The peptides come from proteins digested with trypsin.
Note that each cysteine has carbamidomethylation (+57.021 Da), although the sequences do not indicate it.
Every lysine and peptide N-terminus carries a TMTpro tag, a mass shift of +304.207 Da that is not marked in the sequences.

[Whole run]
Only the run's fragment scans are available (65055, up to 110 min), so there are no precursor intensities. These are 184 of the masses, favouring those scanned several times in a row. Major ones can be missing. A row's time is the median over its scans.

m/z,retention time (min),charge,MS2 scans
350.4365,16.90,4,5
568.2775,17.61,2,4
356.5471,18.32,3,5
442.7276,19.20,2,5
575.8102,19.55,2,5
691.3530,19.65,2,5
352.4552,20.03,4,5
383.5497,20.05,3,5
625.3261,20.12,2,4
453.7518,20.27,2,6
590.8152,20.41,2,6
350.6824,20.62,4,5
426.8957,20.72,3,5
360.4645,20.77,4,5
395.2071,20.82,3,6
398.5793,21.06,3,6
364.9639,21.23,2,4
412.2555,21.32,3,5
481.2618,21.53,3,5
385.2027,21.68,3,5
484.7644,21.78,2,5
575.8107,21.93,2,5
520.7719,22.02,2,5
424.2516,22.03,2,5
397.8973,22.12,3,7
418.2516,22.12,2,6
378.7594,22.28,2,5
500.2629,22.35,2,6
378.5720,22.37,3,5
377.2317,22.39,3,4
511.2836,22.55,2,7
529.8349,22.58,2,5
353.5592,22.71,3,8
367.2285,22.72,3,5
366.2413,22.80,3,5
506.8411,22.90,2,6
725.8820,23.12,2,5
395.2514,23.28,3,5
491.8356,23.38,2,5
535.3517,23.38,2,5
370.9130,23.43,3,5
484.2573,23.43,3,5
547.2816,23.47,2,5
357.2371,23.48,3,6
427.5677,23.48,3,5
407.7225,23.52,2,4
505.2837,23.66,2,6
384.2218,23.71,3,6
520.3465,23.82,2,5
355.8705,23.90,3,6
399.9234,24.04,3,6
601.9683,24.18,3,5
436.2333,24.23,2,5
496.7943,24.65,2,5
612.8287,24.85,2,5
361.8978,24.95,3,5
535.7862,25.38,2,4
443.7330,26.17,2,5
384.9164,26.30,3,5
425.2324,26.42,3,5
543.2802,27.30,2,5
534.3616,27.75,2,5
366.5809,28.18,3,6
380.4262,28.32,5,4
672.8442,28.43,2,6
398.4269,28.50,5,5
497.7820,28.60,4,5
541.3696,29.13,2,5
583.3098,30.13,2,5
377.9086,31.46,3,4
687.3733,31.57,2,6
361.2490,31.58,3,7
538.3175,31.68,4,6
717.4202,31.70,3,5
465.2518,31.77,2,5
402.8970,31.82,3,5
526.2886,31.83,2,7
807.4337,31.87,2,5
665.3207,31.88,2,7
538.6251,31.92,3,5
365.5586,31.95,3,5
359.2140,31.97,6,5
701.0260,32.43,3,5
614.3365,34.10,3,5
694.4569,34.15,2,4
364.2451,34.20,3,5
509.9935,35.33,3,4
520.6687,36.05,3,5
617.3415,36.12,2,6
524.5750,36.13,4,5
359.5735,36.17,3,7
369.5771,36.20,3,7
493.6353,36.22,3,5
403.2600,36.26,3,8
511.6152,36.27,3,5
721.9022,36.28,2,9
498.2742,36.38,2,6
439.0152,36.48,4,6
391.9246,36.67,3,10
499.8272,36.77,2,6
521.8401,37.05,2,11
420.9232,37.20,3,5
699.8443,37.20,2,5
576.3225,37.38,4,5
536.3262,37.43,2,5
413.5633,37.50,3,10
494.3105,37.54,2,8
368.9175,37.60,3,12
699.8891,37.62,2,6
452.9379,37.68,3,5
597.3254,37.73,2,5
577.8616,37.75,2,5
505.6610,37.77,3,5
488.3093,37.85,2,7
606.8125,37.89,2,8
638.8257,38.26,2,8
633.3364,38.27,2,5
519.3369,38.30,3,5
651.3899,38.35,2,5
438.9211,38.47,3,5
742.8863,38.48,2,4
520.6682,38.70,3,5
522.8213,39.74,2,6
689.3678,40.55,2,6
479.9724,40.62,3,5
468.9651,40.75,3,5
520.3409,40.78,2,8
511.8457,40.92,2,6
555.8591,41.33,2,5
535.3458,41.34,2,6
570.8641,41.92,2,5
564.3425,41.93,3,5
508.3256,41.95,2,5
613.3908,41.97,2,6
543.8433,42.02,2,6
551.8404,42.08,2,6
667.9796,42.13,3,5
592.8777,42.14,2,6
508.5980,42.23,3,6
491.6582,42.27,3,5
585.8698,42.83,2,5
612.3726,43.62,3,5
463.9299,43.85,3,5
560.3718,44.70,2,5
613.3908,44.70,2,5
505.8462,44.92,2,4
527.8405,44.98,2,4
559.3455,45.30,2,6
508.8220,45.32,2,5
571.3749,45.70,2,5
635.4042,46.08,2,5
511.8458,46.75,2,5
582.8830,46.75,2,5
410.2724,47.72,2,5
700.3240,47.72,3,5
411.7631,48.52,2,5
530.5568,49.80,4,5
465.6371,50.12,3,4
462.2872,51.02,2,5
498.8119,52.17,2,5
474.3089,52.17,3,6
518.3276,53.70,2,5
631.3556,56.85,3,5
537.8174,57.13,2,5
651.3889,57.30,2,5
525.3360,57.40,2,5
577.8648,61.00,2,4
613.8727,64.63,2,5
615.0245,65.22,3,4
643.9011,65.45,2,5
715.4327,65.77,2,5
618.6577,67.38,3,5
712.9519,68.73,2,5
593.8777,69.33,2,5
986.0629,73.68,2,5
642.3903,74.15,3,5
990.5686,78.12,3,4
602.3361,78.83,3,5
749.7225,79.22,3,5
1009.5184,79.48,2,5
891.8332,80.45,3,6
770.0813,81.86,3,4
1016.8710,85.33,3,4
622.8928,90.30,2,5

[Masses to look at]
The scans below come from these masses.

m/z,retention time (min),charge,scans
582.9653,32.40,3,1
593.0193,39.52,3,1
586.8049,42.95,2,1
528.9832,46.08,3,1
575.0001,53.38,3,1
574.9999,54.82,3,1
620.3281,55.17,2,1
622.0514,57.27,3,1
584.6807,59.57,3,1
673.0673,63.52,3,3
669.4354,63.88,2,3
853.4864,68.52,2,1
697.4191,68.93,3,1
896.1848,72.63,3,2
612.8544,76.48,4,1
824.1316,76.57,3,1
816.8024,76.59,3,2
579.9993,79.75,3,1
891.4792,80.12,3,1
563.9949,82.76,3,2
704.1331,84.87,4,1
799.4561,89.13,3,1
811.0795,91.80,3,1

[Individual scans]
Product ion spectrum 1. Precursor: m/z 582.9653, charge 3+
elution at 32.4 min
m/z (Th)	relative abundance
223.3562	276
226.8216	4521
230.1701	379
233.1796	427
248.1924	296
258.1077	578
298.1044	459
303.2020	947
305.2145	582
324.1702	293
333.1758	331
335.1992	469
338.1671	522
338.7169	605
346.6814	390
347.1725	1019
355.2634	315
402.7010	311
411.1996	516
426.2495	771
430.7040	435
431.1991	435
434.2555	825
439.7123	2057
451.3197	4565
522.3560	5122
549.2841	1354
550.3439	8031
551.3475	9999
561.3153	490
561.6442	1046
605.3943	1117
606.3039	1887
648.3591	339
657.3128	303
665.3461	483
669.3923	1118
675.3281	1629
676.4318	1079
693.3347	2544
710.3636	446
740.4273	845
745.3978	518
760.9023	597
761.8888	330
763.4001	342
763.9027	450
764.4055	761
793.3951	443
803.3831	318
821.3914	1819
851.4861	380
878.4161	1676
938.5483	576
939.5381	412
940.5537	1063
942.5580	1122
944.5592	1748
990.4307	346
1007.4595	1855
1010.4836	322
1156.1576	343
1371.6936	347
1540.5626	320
Annotated peaks: 451.32 -> y1+, 522.36 -> y2+, 669.39 -> y3+, 335.20 -> y3++, 740.43 -> y4+, 657.31 -> y10++, 434.26 -> b1+, 549.28 -> b2+, 606.30 -> b3+, 693.33 -> b4+, 821.39 -> b5+, 878.42 -> b6+, 1007.46 -> b7+, 605.39 -> y3-CH4SO+, 303.20 -> y3-CH4SO++, 676.43 -> y4-CH4SO+, 675.33 -> b4-H2O+, 803.38 -> b5-H2O+, 990.43 -> b7-NH3+, 665.35 -> a4+, 793.40 -> a5+, 258.11 -> int. GEA, 305.21 -> intact tag
Leading candidate: EDGSQGEAM(ox)AK
Probability: 99%

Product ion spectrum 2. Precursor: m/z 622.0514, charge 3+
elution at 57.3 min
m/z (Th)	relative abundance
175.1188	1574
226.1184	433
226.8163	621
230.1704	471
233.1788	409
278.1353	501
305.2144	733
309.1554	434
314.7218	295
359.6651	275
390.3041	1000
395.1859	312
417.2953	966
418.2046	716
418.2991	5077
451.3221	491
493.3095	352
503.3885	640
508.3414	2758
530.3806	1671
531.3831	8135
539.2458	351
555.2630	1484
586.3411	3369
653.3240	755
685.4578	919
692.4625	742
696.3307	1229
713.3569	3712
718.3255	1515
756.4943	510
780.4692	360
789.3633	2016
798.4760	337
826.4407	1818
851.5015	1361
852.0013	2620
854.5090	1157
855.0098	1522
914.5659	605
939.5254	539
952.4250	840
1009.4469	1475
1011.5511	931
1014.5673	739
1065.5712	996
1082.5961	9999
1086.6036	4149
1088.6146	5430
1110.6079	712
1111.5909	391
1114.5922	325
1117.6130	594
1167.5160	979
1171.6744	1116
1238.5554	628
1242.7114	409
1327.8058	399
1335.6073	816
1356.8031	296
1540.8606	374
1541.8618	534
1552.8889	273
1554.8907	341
Annotated peaks: none made
Leading candidate: unassigned
Part of the spectrum fits: LIPAGTGYAYHQDR [z=3] - 175.12 -> y1+, 418.20 -> y3+, 531.38 -> b2+, 555.26 -> y4+, 718.33 -> y5+, 756.49 -> b5+, 789.36 -> y6+, 914.57 -> b7+, 952.43 -> y7+, 1009.45 -> y8+, 1167.52 -> y10+, 1238.56 -> y11+, 1335.61 -> y12+

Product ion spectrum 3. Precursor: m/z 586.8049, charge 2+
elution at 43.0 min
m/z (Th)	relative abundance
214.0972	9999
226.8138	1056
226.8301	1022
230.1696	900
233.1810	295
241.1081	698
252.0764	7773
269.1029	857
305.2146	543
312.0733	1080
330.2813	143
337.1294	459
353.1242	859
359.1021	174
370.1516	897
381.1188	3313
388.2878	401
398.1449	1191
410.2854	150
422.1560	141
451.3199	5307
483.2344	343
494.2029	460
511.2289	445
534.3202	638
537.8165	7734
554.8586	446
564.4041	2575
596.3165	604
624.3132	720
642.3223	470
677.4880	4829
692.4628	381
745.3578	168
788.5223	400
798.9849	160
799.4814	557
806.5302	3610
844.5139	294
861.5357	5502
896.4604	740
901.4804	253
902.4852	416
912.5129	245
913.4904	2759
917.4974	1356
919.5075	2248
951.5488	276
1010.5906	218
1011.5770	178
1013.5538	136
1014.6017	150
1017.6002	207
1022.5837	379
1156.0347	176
Annotated peaks: none made
Leading candidate: not identified

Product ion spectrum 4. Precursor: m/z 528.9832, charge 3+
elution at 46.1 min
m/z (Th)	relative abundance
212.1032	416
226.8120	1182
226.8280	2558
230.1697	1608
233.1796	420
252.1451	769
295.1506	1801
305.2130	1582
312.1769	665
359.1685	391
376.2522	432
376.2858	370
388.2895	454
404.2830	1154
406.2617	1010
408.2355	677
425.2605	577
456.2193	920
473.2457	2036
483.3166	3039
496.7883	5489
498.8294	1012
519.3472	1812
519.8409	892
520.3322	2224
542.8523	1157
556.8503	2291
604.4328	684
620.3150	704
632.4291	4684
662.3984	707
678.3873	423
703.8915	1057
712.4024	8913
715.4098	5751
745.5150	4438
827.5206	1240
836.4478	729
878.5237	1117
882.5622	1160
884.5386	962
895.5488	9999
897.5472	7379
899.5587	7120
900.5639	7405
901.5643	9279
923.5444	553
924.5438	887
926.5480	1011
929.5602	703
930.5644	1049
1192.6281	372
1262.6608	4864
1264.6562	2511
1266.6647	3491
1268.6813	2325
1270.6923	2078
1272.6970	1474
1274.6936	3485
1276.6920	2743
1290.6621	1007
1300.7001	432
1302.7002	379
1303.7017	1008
Annotated peaks: 473.25 -> y4+, 620.32 -> y5+, 404.28 -> b1+, 483.32 -> b3++, 556.85 -> b4++, 662.40 -> b6++, 359.17 -> y3-NH3+, 456.22 -> y4-NH3+, 376.29 -> a1+, 305.21 -> intact tag
Leading candidate: VEKFPNSR
Probability: 90%

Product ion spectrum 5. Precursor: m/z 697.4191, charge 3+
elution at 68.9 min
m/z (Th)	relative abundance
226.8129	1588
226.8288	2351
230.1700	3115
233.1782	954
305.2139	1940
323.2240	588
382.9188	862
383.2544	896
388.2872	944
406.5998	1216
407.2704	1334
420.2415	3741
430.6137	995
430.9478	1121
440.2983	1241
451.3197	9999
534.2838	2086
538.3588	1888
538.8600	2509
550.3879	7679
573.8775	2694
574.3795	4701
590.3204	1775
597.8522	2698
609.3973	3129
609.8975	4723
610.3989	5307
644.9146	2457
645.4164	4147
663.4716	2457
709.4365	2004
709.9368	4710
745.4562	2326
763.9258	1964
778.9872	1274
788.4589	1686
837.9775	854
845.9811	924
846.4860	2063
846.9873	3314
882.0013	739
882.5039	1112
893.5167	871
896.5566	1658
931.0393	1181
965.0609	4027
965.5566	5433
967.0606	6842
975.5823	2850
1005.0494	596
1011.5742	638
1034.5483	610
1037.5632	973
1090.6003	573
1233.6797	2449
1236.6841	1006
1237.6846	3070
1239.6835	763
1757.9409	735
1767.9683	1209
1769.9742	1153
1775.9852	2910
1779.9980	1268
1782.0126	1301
Annotated peaks: 451.32 -> y1+, 896.56 -> y5+, 1011.57 -> y6+, 778.99 -> y8++, 534.28 -> b3+, 597.85 -> b6++, 763.93 -> b9++, 305.21 -> intact tag
Leading candidate: GGDIKDFANLK
Probability: 90%

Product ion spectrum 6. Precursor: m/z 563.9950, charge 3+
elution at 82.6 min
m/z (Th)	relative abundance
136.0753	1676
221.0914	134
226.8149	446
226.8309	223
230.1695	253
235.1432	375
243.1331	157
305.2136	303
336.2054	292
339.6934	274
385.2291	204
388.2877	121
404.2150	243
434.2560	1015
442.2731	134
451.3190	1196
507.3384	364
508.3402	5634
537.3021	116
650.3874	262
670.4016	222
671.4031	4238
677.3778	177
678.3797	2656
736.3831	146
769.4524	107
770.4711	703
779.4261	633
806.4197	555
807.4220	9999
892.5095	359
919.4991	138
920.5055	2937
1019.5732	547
Annotated peaks: 451.32 -> y1+, 508.34 -> y2+, 671.40 -> y3+, 336.21 -> y3++, 770.47 -> y4+, 434.26 -> b1+, 678.38 -> b3+, 807.42 -> b4+, 920.51 -> b5+, 1019.57 -> b6+, 537.30 -> a2+, 650.39 -> a3+, 779.43 -> a4+, 892.51 -> a5+, 221.09 -> int. YG, 243.13 -> int. LE, 136.08 -> Y immonium, 305.21 -> intact tag
Leading candidate: EMLEIVYGK
Probability: 99%

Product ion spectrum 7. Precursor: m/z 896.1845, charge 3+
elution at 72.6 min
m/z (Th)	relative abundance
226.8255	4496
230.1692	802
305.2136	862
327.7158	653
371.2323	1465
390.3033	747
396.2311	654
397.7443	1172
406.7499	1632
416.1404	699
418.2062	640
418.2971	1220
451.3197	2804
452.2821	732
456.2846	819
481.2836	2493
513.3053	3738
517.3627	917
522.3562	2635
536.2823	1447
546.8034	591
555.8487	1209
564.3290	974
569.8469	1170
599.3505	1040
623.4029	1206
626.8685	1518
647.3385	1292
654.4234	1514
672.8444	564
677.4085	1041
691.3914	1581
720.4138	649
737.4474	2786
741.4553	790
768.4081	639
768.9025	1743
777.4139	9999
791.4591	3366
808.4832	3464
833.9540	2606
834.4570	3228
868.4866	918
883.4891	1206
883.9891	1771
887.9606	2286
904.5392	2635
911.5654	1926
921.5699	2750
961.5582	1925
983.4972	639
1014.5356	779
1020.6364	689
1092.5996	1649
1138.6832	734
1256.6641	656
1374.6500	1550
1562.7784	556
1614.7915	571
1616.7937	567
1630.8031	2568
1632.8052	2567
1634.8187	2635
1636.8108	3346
Annotated peaks: 451.32 -> y1+, 522.36 -> y2+, 623.40 -> y3+, 737.45 -> y4+, 808.48 -> y5+, 921.57 -> y6+, 1020.64 -> y7+, 517.36 -> b2+, 654.42 -> b3+, 327.72 -> b3++, 741.46 -> b4+, 371.23 -> b4++, 406.75 -> b5++, 911.57 -> b6+, 456.28 -> b6++, 513.31 -> b8++, 1138.68 -> b9+, 569.85 -> b9++, 626.87 -> b10++, 691.39 -> b11++, 777.41 -> b13++, 833.95 -> b14++, 883.49 -> b15++, 720.41 -> y4-NH3+, 791.46 -> y5-NH3+, 396.23 -> y5-NH3++, 904.54 -> y6-NH3+, 452.28 -> y6-H2O++, 397.74 -> b5-H2O++, 768.41 -> b13-H2O++, 768.90 -> b13-NH3++, 416.14 -> int. NEGD, 305.21 -> intact tag, 834.46 -> b14++ iso1, 883.99 -> b15++ iso1
Leading candidate: VIHSAVGGINEGDIVLANTAK
Probability: 98%

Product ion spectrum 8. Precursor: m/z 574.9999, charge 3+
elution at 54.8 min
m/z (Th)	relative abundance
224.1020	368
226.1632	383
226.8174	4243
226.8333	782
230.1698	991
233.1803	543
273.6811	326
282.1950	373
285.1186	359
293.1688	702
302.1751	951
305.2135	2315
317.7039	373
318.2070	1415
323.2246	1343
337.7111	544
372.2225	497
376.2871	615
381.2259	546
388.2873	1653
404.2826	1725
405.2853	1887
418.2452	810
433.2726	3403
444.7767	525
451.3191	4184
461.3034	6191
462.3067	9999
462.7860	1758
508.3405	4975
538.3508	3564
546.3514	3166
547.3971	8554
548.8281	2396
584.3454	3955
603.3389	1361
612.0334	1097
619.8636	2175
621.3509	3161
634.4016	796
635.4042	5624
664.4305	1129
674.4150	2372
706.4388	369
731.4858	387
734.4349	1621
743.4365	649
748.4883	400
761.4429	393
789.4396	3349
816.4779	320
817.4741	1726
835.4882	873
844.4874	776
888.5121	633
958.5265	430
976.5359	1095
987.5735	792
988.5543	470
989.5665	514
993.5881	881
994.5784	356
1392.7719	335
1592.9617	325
Annotated peaks: 451.32 -> y1+, 226.16 -> y1++, 538.35 -> y2+, 635.40 -> y3+, 318.21 -> y3++, 789.44 -> y5+, 888.51 -> y6+, 989.57 -> y7+, 433.27 -> b1+, 621.35 -> b3+, 734.43 -> b4+, 835.49 -> b5+, 674.42 -> y4-H2O+, 337.71 -> y4-H2O++, 603.34 -> b3-H2O+, 817.47 -> b5-H2O+, 706.44 -> a4+, 305.21 -> intact tag
Leading candidate: QTSLTVN(-nh3)GPSK
Probability: 75%

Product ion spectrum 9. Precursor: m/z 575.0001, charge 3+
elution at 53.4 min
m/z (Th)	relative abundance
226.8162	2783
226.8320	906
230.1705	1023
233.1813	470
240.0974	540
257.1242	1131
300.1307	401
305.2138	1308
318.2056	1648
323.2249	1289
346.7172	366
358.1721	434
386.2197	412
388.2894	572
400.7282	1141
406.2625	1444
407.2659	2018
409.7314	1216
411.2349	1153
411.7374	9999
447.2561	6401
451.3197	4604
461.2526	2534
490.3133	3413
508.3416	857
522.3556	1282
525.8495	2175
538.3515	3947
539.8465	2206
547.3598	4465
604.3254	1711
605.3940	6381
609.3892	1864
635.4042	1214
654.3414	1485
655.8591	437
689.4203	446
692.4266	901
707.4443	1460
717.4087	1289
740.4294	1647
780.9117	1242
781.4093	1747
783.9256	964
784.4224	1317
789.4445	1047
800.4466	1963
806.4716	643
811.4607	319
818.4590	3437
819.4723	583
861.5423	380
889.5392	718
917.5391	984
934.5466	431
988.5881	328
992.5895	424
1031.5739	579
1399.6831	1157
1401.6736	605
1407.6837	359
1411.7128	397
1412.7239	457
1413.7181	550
Annotated peaks: 451.32 -> y1+, 538.35 -> y2+, 635.40 -> y3+, 318.21 -> y3++, 692.43 -> y4+, 346.72 -> y4++, 806.47 -> y5+, 604.33 -> b3+, 717.41 -> b4+, 818.46 -> b5+, 1031.57 -> b7+, 789.44 -> y5-NH3+, 800.45 -> b5-H2O+, 689.42 -> a4+, 305.21 -> intact tag
Leading candidate: Q(-nh3)TSLTVNGPSK
Probability: 65%
Other candidates: TQ(-nh3)SLTVNGPSK, 5%
The peaks leave doubt about the order of one residue pair.

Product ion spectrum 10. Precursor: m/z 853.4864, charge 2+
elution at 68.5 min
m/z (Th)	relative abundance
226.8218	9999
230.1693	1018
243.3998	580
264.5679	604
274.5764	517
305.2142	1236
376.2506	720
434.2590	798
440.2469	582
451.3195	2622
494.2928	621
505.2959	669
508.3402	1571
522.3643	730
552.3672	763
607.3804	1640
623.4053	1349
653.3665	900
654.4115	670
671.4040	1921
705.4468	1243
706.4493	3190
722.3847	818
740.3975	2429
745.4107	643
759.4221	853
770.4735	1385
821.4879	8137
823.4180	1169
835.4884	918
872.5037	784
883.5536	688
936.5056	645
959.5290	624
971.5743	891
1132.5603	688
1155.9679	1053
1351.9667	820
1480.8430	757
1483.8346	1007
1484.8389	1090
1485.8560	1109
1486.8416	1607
Against scan 6, this peptide measures about 16.00 Da heavier. Shared peaks include scan 6's b1+, y1+, y2+, y3+ and y4+. Moved by the same mass: scan 6's b4+ to 823.42, b5+ to 936.51.
Annotated peaks: 451.32 -> y1+, 508.34 -> y2+, 671.40 -> y3+, 770.47 -> y4+, 883.55 -> y5+, 434.26 -> b1+, 823.42 -> b4+, 936.51 -> b5+, 759.42 -> b4-CH4SO+, 872.50 -> b5-CH4SO+, 971.57 -> b6-CH4SO+, 821.49 -> p-CH4SO++, 305.21 -> intact tag
Leading candidate: EM(ox)LEIVYGK
Probability: 99%

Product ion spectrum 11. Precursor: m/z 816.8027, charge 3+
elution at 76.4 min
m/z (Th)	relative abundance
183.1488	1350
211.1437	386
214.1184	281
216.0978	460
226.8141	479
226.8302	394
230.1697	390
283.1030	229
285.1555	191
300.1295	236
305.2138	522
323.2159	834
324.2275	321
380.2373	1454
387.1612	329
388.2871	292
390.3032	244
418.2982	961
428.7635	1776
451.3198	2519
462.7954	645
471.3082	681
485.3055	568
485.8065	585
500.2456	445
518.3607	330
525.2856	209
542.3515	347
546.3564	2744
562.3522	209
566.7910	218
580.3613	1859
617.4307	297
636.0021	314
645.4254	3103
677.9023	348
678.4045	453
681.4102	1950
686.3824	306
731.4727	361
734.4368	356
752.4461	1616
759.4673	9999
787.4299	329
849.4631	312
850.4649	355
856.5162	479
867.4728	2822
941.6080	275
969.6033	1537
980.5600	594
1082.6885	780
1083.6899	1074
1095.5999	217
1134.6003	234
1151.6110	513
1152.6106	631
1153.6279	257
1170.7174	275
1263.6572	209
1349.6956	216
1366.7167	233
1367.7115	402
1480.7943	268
Annotated peaks: 451.32 -> y1+, 580.36 -> y2+, 681.41 -> y3+, 752.45 -> y4+, 867.47 -> y5+, 980.56 -> y6+, 1151.61 -> y8+, 1366.72 -> y10+, 418.30 -> b1+, 546.36 -> b3+, 645.43 -> b4+, 759.47 -> b5+, 856.52 -> b6+, 969.60 -> b7+, 1082.69 -> b8+, 562.35 -> y2-H2O+, 734.44 -> y4-H2O+, 849.46 -> y5-H2O+, 1134.60 -> y8-NH3+, 1349.70 -> y10-NH3+, 390.30 -> a1+, 518.36 -> a3+, 617.43 -> a4+, 731.47 -> a5+, 941.61 -> a7+, 183.15 -> int. PI-CO, 211.14 -> int. PI, 214.12 -> int. VN, 216.10 -> int. SQ, 285.16 -> int. AVN, 300.13 -> int. QGN, 324.23 -> int. PIL, 387.16 -> int. SQGN, 305.21 -> intact tag, 1152.61 -> y8+ iso1
Leading candidate: IGAVNPILSQGNIDATEK
Probability: 99%

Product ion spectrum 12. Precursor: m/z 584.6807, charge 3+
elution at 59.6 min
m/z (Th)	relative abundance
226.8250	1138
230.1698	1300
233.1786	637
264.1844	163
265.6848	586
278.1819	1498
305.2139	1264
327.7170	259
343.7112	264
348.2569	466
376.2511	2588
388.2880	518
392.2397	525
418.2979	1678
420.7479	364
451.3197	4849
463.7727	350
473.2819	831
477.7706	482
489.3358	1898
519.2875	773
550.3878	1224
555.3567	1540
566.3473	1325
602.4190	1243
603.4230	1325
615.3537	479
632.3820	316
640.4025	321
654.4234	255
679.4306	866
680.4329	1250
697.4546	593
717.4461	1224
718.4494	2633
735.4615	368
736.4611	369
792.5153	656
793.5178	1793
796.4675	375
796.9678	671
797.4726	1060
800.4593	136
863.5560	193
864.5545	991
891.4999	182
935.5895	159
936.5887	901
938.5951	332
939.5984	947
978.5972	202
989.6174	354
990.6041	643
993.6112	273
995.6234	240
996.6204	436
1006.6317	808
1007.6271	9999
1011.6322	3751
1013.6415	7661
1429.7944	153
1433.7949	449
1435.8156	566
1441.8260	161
Annotated peaks: 451.32 -> y1+, 550.39 -> y2+, 697.45 -> y3+, 418.30 -> b1+, 555.36 -> b2+, 278.18 -> b2++, 654.42 -> b3+, 327.72 -> b3++, 392.24 -> b4++, 420.75 -> b5++, 477.77 -> b6++, 680.43 -> y3-NH3+, 519.29 -> b7-H2O++, 305.21 -> intact tag
Leading candidate: LHVEGNTFVK
Probability: 99%

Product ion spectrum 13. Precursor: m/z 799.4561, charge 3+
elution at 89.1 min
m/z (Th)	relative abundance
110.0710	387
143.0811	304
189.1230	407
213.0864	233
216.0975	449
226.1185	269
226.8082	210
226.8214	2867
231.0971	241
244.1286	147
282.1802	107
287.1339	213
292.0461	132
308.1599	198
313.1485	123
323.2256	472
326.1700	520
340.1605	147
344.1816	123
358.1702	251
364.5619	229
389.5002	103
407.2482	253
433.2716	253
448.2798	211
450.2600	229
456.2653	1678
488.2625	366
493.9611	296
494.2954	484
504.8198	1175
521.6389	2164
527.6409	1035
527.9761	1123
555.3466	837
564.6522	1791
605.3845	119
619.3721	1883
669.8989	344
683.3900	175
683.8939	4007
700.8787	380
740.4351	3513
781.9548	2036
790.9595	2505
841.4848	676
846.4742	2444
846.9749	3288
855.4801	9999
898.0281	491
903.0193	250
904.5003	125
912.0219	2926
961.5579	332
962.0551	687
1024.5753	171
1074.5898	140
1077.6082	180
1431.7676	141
Annotated peaks: none made
Leading candidate: none found

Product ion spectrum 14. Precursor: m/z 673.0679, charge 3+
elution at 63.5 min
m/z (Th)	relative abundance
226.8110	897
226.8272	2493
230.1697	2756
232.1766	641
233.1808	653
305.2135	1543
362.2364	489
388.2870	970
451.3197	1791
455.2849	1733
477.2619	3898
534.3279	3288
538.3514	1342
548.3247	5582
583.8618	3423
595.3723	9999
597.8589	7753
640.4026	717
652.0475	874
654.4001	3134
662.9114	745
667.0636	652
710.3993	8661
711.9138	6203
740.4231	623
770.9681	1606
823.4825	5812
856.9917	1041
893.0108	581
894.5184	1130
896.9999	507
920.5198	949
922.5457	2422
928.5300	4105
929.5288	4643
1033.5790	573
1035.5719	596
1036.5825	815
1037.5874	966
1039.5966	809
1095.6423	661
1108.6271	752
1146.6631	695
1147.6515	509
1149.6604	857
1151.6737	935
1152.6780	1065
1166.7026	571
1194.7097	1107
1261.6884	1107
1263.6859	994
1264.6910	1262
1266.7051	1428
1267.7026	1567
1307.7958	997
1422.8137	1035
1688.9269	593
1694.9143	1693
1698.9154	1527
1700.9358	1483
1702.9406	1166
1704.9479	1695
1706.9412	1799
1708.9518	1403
Annotated peaks: 451.32 -> y1+, 538.35 -> y2+, 595.37 -> y3+, 710.40 -> y4+, 823.48 -> y5+, 922.55 -> y6+, 1108.63 -> y7+, 770.97 -> y8++, 362.24 -> b1+, 477.26 -> b2+, 455.28 -> b3++, 1095.64 -> b4+, 548.32 -> b4++, 1194.71 -> b5+, 597.86 -> b5++, 1307.80 -> b6+, 654.40 -> b6++, 1422.81 -> b7+, 711.91 -> b7++, 740.42 -> b8++, 667.06 -> p-H2O+++, 305.21 -> intact tag
Leading candidate: GDKWVLN(deam)GSK
Probability: 99%

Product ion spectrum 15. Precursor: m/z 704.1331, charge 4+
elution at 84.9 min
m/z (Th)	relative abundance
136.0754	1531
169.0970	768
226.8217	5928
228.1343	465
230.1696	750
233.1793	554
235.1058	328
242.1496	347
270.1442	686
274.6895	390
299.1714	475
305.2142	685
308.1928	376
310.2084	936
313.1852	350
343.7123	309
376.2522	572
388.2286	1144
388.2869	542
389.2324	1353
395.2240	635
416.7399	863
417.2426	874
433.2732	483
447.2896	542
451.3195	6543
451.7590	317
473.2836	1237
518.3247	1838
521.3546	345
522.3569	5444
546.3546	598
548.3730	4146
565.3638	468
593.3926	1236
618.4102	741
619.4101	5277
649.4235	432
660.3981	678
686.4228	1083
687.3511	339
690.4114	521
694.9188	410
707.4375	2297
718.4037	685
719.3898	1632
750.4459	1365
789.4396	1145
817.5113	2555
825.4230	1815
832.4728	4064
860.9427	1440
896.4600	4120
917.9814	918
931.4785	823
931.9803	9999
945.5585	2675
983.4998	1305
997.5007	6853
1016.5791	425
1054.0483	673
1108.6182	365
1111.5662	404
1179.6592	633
Annotated peaks: 451.32 -> y1+, 522.36 -> y2+, 593.39 -> y3+, 707.44 -> y4+, 718.40 -> y11++, 376.25 -> b1+, 447.29 -> b2+, 518.32 -> b3+, 686.42 -> b5+, 825.42 -> b13++, 860.94 -> b14++, 896.46 -> b15++, 931.98 -> b16++, 997.50 -> b17++, 1054.05 -> b18++, 690.41 -> y4-NH3+, 169.10 -> int. AP, 228.13 -> int. IN, 235.11 -> int. FS, 299.17 -> int. INA, 305.21 -> intact tag
Leading candidate: AAAPAFSEESIRDAAAMINAAK
Probability: 99%

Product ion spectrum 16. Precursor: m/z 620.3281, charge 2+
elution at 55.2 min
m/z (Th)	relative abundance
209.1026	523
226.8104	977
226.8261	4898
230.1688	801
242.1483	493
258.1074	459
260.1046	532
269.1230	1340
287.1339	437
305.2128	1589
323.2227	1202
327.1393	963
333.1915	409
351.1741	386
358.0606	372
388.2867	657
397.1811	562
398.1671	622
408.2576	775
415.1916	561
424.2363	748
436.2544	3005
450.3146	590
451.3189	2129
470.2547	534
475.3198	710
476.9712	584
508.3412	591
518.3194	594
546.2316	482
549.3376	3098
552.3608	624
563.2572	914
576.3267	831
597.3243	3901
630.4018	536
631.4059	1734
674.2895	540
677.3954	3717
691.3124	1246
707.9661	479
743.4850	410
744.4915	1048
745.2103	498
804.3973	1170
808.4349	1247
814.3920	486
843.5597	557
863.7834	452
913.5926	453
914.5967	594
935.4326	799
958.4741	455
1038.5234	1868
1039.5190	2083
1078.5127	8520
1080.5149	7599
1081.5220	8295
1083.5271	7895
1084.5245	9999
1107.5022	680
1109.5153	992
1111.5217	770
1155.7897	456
Annotated peaks: 563.26 -> y4+, 691.31 -> y5+, 804.40 -> y6+, 436.25 -> b1+, 549.34 -> b2+, 677.40 -> b3+, 808.43 -> b4+, 287.13 -> y2-NH3+, 415.19 -> y3-NH3+, 546.23 -> y4-NH3+, 674.29 -> y5-NH3+, 408.26 -> a1+, 305.21 -> intact tag
Leading candidate: MIQMQT(fo)R
Probability: 90%

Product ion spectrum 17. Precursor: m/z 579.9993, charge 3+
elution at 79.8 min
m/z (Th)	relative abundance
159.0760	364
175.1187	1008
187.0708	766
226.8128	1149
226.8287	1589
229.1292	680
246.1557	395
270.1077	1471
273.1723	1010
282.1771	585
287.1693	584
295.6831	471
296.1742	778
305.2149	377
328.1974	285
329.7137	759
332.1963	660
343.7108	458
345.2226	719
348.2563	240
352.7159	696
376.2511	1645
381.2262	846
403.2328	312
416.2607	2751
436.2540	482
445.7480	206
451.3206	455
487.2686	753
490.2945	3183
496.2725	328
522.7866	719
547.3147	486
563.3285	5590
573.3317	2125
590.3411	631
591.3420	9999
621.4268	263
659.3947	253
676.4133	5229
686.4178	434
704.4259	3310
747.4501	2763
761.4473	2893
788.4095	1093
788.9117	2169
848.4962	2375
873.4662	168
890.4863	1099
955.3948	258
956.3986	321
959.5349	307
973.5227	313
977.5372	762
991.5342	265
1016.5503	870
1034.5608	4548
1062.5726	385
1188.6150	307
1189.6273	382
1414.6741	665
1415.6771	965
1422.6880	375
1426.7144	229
Annotated peaks: 175.12 -> y1+, 246.16 -> y2+, 345.22 -> y3+, 416.26 -> y4+, 563.33 -> y5+, 676.41 -> y6+, 747.45 -> y7+, 848.50 -> y8+, 977.54 -> y9+, 1034.56 -> y10+, 376.25 -> b1+, 490.29 -> b2+, 591.34 -> b3+, 704.43 -> b4+, 761.45 -> b5+, 890.49 -> b6+, 991.53 -> b7+, 1062.57 -> b8+, 229.13 -> y2-NH3+, 328.20 -> y3-NH3+, 959.53 -> y9-H2O+, 1016.55 -> y10-H2O+, 573.33 -> b3-H2O+, 686.42 -> b4-H2O+, 873.47 -> b6-NH3+, 973.52 -> b7-H2O+, 348.26 -> a1+, 159.08 -> int. GE-CO, 187.07 -> int. GE, 332.20 -> int. ALF, 403.23 -> int. ALFA, 305.21 -> intact tag
Leading candidate: ANTLGETALFAVAR
Probability: 99%

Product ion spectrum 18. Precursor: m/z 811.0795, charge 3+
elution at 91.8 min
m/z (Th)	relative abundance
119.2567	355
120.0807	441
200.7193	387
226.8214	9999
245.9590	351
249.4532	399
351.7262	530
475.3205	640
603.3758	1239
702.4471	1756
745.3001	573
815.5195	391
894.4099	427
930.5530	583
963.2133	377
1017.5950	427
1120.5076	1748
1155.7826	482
Annotated peaks: 894.41 -> y7+, 1120.51 -> y9+, 475.32 -> b2+, 603.38 -> b3+, 702.45 -> b4+, 815.52 -> b5+, 930.55 -> b6+, 1017.60 -> b7+, 120.08 -> F immonium
Leading candidate: AVQVLDSFFPEEGSWYPR
Probability: 90%

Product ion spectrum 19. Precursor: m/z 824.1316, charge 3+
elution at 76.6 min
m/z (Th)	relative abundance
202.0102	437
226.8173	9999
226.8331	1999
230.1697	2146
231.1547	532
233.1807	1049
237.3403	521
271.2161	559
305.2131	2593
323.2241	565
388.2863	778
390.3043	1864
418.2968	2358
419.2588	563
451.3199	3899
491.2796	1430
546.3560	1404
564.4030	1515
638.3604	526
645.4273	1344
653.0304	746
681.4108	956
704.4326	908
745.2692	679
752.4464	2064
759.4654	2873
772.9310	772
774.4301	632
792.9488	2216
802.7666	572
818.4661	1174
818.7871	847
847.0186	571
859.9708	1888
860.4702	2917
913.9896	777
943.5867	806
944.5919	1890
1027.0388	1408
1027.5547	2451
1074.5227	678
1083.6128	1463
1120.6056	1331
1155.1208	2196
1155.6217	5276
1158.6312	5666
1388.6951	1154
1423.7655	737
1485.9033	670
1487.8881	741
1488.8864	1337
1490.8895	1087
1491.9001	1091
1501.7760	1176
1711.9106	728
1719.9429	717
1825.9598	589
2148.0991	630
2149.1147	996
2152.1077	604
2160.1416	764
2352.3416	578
Compared with scan 11, the neutral mass is about 21.99 Da heavier. Recurring here: scan 11's b1+, b3+, b4+, b5+, y1+, y3+ and y4+. Moved by the same mass: that scan's y10+ to 1388.70.
Annotated peaks: 451.32 -> y1+, 681.41 -> y3+, 752.45 -> y4+, 1388.70 -> y10+, 1501.78 -> y11+, 1711.91 -> y13+, 1825.96 -> y14+, 1027.04 -> y17++, 418.30 -> b1+, 546.36 -> b3+, 645.43 -> b4+, 759.47 -> b5+, 390.30 -> a1+, 305.21 -> intact tag
Leading candidate: IGAVNPILSQGNIDATEK, carrying a sodium ion in place of a proton (+21.982 Da) at an undetermined site
Probability: 90%

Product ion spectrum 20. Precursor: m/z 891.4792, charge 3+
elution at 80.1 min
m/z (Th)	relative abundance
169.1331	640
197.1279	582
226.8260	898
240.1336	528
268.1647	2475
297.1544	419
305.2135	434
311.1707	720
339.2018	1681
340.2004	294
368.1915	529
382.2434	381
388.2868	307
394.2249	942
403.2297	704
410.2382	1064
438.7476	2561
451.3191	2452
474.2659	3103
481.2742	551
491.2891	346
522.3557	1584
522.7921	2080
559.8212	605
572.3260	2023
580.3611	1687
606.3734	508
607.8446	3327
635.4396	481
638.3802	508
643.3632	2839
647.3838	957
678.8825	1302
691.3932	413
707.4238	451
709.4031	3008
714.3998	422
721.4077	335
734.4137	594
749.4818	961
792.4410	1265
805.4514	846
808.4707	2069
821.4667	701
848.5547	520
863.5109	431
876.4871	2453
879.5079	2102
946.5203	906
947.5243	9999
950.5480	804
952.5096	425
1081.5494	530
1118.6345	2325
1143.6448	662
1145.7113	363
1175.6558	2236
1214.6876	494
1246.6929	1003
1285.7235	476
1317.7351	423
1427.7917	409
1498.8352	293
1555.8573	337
Annotated peaks: 451.32 -> y1+, 522.36 -> y2+, 635.44 -> y3+, 749.48 -> y4+, 848.55 -> y5+, 1145.71 -> y8+, 606.37 -> b3+, 707.42 -> b4+, 821.47 -> b5+, 952.51 -> b6+, 1081.55 -> b7+, 305.21 -> intact tag
Leading candidate: STLTNMESGMGNPSLVNLAK
Probability: 90%
Further peaks fit a co-eluting peptide: WGVSAAAPVAAAAAGPAAAVEEK [z=3] - 580.36 -> y2+, 647.38 -> b3+, 709.40 -> y3+, 734.41 -> b4+, 805.45 -> b5+, 808.47 -> y4+, 876.49 -> b6+, 879.51 -> y5+, 947.52 -> b7+, 950.55 -> y6+, 1118.63 -> y8+, 1143.64 -> b9+, 1175.66 -> y9+, 1214.69 -> b10+, 1246.69 -> y10+, 1285.72 -> b11+, 1317.74 -> y11+, 1427.79 -> b13+, 1498.84 -> b14+, 1555.86 -> b15+

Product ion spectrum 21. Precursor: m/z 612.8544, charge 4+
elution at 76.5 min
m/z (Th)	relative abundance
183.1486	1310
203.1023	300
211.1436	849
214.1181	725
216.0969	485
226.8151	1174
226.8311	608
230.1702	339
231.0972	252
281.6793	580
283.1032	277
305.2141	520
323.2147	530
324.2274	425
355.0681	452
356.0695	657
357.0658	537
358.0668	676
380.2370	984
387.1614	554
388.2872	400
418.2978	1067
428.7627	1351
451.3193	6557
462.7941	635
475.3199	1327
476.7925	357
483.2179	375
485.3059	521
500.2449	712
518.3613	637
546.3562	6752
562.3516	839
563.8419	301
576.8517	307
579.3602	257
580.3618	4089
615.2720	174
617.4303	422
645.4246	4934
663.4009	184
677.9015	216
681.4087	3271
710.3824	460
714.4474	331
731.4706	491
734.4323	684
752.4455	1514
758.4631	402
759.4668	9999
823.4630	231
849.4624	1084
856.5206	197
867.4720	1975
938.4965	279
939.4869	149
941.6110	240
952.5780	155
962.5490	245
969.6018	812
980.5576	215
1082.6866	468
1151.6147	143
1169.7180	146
The same neutral mass as scan 11, at another charge and at about the same time. Recurring here: scan 11's b8+, y1+, y2+, y3+, y4+, y5+, y6+ and y8+.
Annotated peaks: 451.32 -> y1+, 580.36 -> y2+, 681.41 -> y3+, 752.45 -> y4+, 867.47 -> y5+, 980.56 -> y6+, 1151.61 -> y8+, 418.30 -> b1+, 475.32 -> b2+, 546.36 -> b3+, 645.42 -> b4+, 759.47 -> b5+, 856.52 -> b6+, 969.60 -> b7+, 1082.69 -> b8+, 1169.72 -> b9+, 562.35 -> y2-H2O+, 281.68 -> y2-H2O++, 663.40 -> y3-H2O+, 734.43 -> y4-H2O+, 849.46 -> y5-H2O+, 962.55 -> y6-H2O+, 952.58 -> b7-NH3+, 518.36 -> a3+, 617.43 -> a4+, 731.47 -> a5+, 941.61 -> a7+, 183.15 -> int. PI-CO, 203.10 -> int. TE-CO, 211.14 -> int. PI, 214.12 -> int. VN, 216.10 -> int. SQ, 231.10 -> int. TE, 324.23 -> int. PIL, 387.16 -> int. SQGN, 305.21 -> intact tag
Leading candidate: IGAVNPILSQGNIDATEK
Probability: 99%

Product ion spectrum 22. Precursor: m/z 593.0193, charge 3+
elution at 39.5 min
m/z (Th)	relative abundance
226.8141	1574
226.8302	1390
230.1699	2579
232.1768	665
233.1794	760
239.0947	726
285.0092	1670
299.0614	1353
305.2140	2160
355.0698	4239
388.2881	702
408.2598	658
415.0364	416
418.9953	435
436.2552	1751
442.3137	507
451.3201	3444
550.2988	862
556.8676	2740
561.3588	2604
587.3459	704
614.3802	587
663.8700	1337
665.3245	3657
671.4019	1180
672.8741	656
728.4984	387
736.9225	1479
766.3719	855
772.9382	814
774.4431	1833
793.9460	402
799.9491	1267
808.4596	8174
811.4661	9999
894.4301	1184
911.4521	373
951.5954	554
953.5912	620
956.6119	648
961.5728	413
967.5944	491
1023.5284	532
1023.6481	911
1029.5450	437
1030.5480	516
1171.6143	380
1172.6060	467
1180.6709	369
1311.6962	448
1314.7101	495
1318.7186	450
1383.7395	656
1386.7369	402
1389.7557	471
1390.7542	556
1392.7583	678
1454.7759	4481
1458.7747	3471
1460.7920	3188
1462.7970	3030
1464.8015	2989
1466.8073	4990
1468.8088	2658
Annotated peaks: 451.32 -> y1+, 442.31 -> y2++, 556.87 -> y4++, 614.38 -> y5++, 671.40 -> y6++, 436.26 -> b1+, 550.30 -> b2+, 665.32 -> b3+, 766.37 -> b4+, 894.43 -> b5+, 663.87 -> b6++, 408.26 -> a1+, 587.35 -> p-NH3+++, 305.21 -> intact tag
Leading candidate: MNDTQKK
Probability: 99%

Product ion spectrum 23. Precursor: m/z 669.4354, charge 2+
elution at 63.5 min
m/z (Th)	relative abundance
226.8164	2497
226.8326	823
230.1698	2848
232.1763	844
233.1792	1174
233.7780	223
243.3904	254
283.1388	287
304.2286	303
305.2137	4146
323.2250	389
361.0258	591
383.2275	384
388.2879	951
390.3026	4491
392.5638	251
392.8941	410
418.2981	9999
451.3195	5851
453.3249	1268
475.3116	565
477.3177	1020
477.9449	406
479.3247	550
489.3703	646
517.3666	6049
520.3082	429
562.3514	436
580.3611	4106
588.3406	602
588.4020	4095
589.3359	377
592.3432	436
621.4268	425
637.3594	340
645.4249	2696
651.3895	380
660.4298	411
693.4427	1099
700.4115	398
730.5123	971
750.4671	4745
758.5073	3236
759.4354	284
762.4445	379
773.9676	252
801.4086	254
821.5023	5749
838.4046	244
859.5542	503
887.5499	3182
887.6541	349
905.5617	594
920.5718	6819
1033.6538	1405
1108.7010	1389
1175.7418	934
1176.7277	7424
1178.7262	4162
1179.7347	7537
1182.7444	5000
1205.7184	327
Annotated peaks: 451.32 -> y1+, 580.36 -> y2+, 693.44 -> y3+, 750.47 -> y4+, 821.50 -> y5+, 920.57 -> y6+, 418.30 -> b1+, 517.37 -> b2+, 588.40 -> b3+, 645.42 -> b4+, 758.51 -> b5+, 887.55 -> b6+, 562.35 -> y2-H2O+, 390.30 -> a1+, 489.37 -> a2+, 730.51 -> a5+, 859.55 -> a6+, 660.43 -> p-H2O++, 305.21 -> intact tag
Leading candidate: IVAGIEK
Probability: 55%
Other candidates: LVAGLEK, 30%; IVAGLEK, 15%
I/L variants: identical fragment masses.

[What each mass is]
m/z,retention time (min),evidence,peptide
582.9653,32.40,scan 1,EDGSQGEAM(ox)AK
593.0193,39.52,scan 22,MNDTQKK
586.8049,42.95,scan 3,no label
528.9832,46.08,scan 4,VEKFPNSR
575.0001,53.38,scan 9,Q(-nh3)TSLTVNGPSK (uncertain)
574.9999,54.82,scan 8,QTSLTVN(-nh3)GPSK (uncertain)
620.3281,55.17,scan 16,MIQMQT(fo)R
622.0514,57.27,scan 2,no label
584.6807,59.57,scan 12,LHVEGNTFVK
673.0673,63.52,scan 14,GDKWVLN(deam)GSK
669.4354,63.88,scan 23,IVAGIEK (I or L uncertain)
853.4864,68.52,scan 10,EM(ox)LEIVYGK
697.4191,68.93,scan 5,GGDIKDFANLK
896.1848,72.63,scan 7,VIHSAVGGINEGDIVLANTAK
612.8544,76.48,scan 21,IGAVNPILSQGNIDATEK
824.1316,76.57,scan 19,"IGAVNPILSQGNIDATEK plus a sodium ion in place of a proton (+21.982 Da), site not determined"
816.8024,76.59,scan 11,IGAVNPILSQGNIDATEK
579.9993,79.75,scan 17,ANTLGETALFAVAR
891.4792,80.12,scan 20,STLTNMESGMGNPSLVNLAK
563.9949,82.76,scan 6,EMLEIVYGK
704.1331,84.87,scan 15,AAAPAFSEESIRDAAAMINAAK
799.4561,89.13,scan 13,no label
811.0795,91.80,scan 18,AVQVLDSFFPEEGSWYPR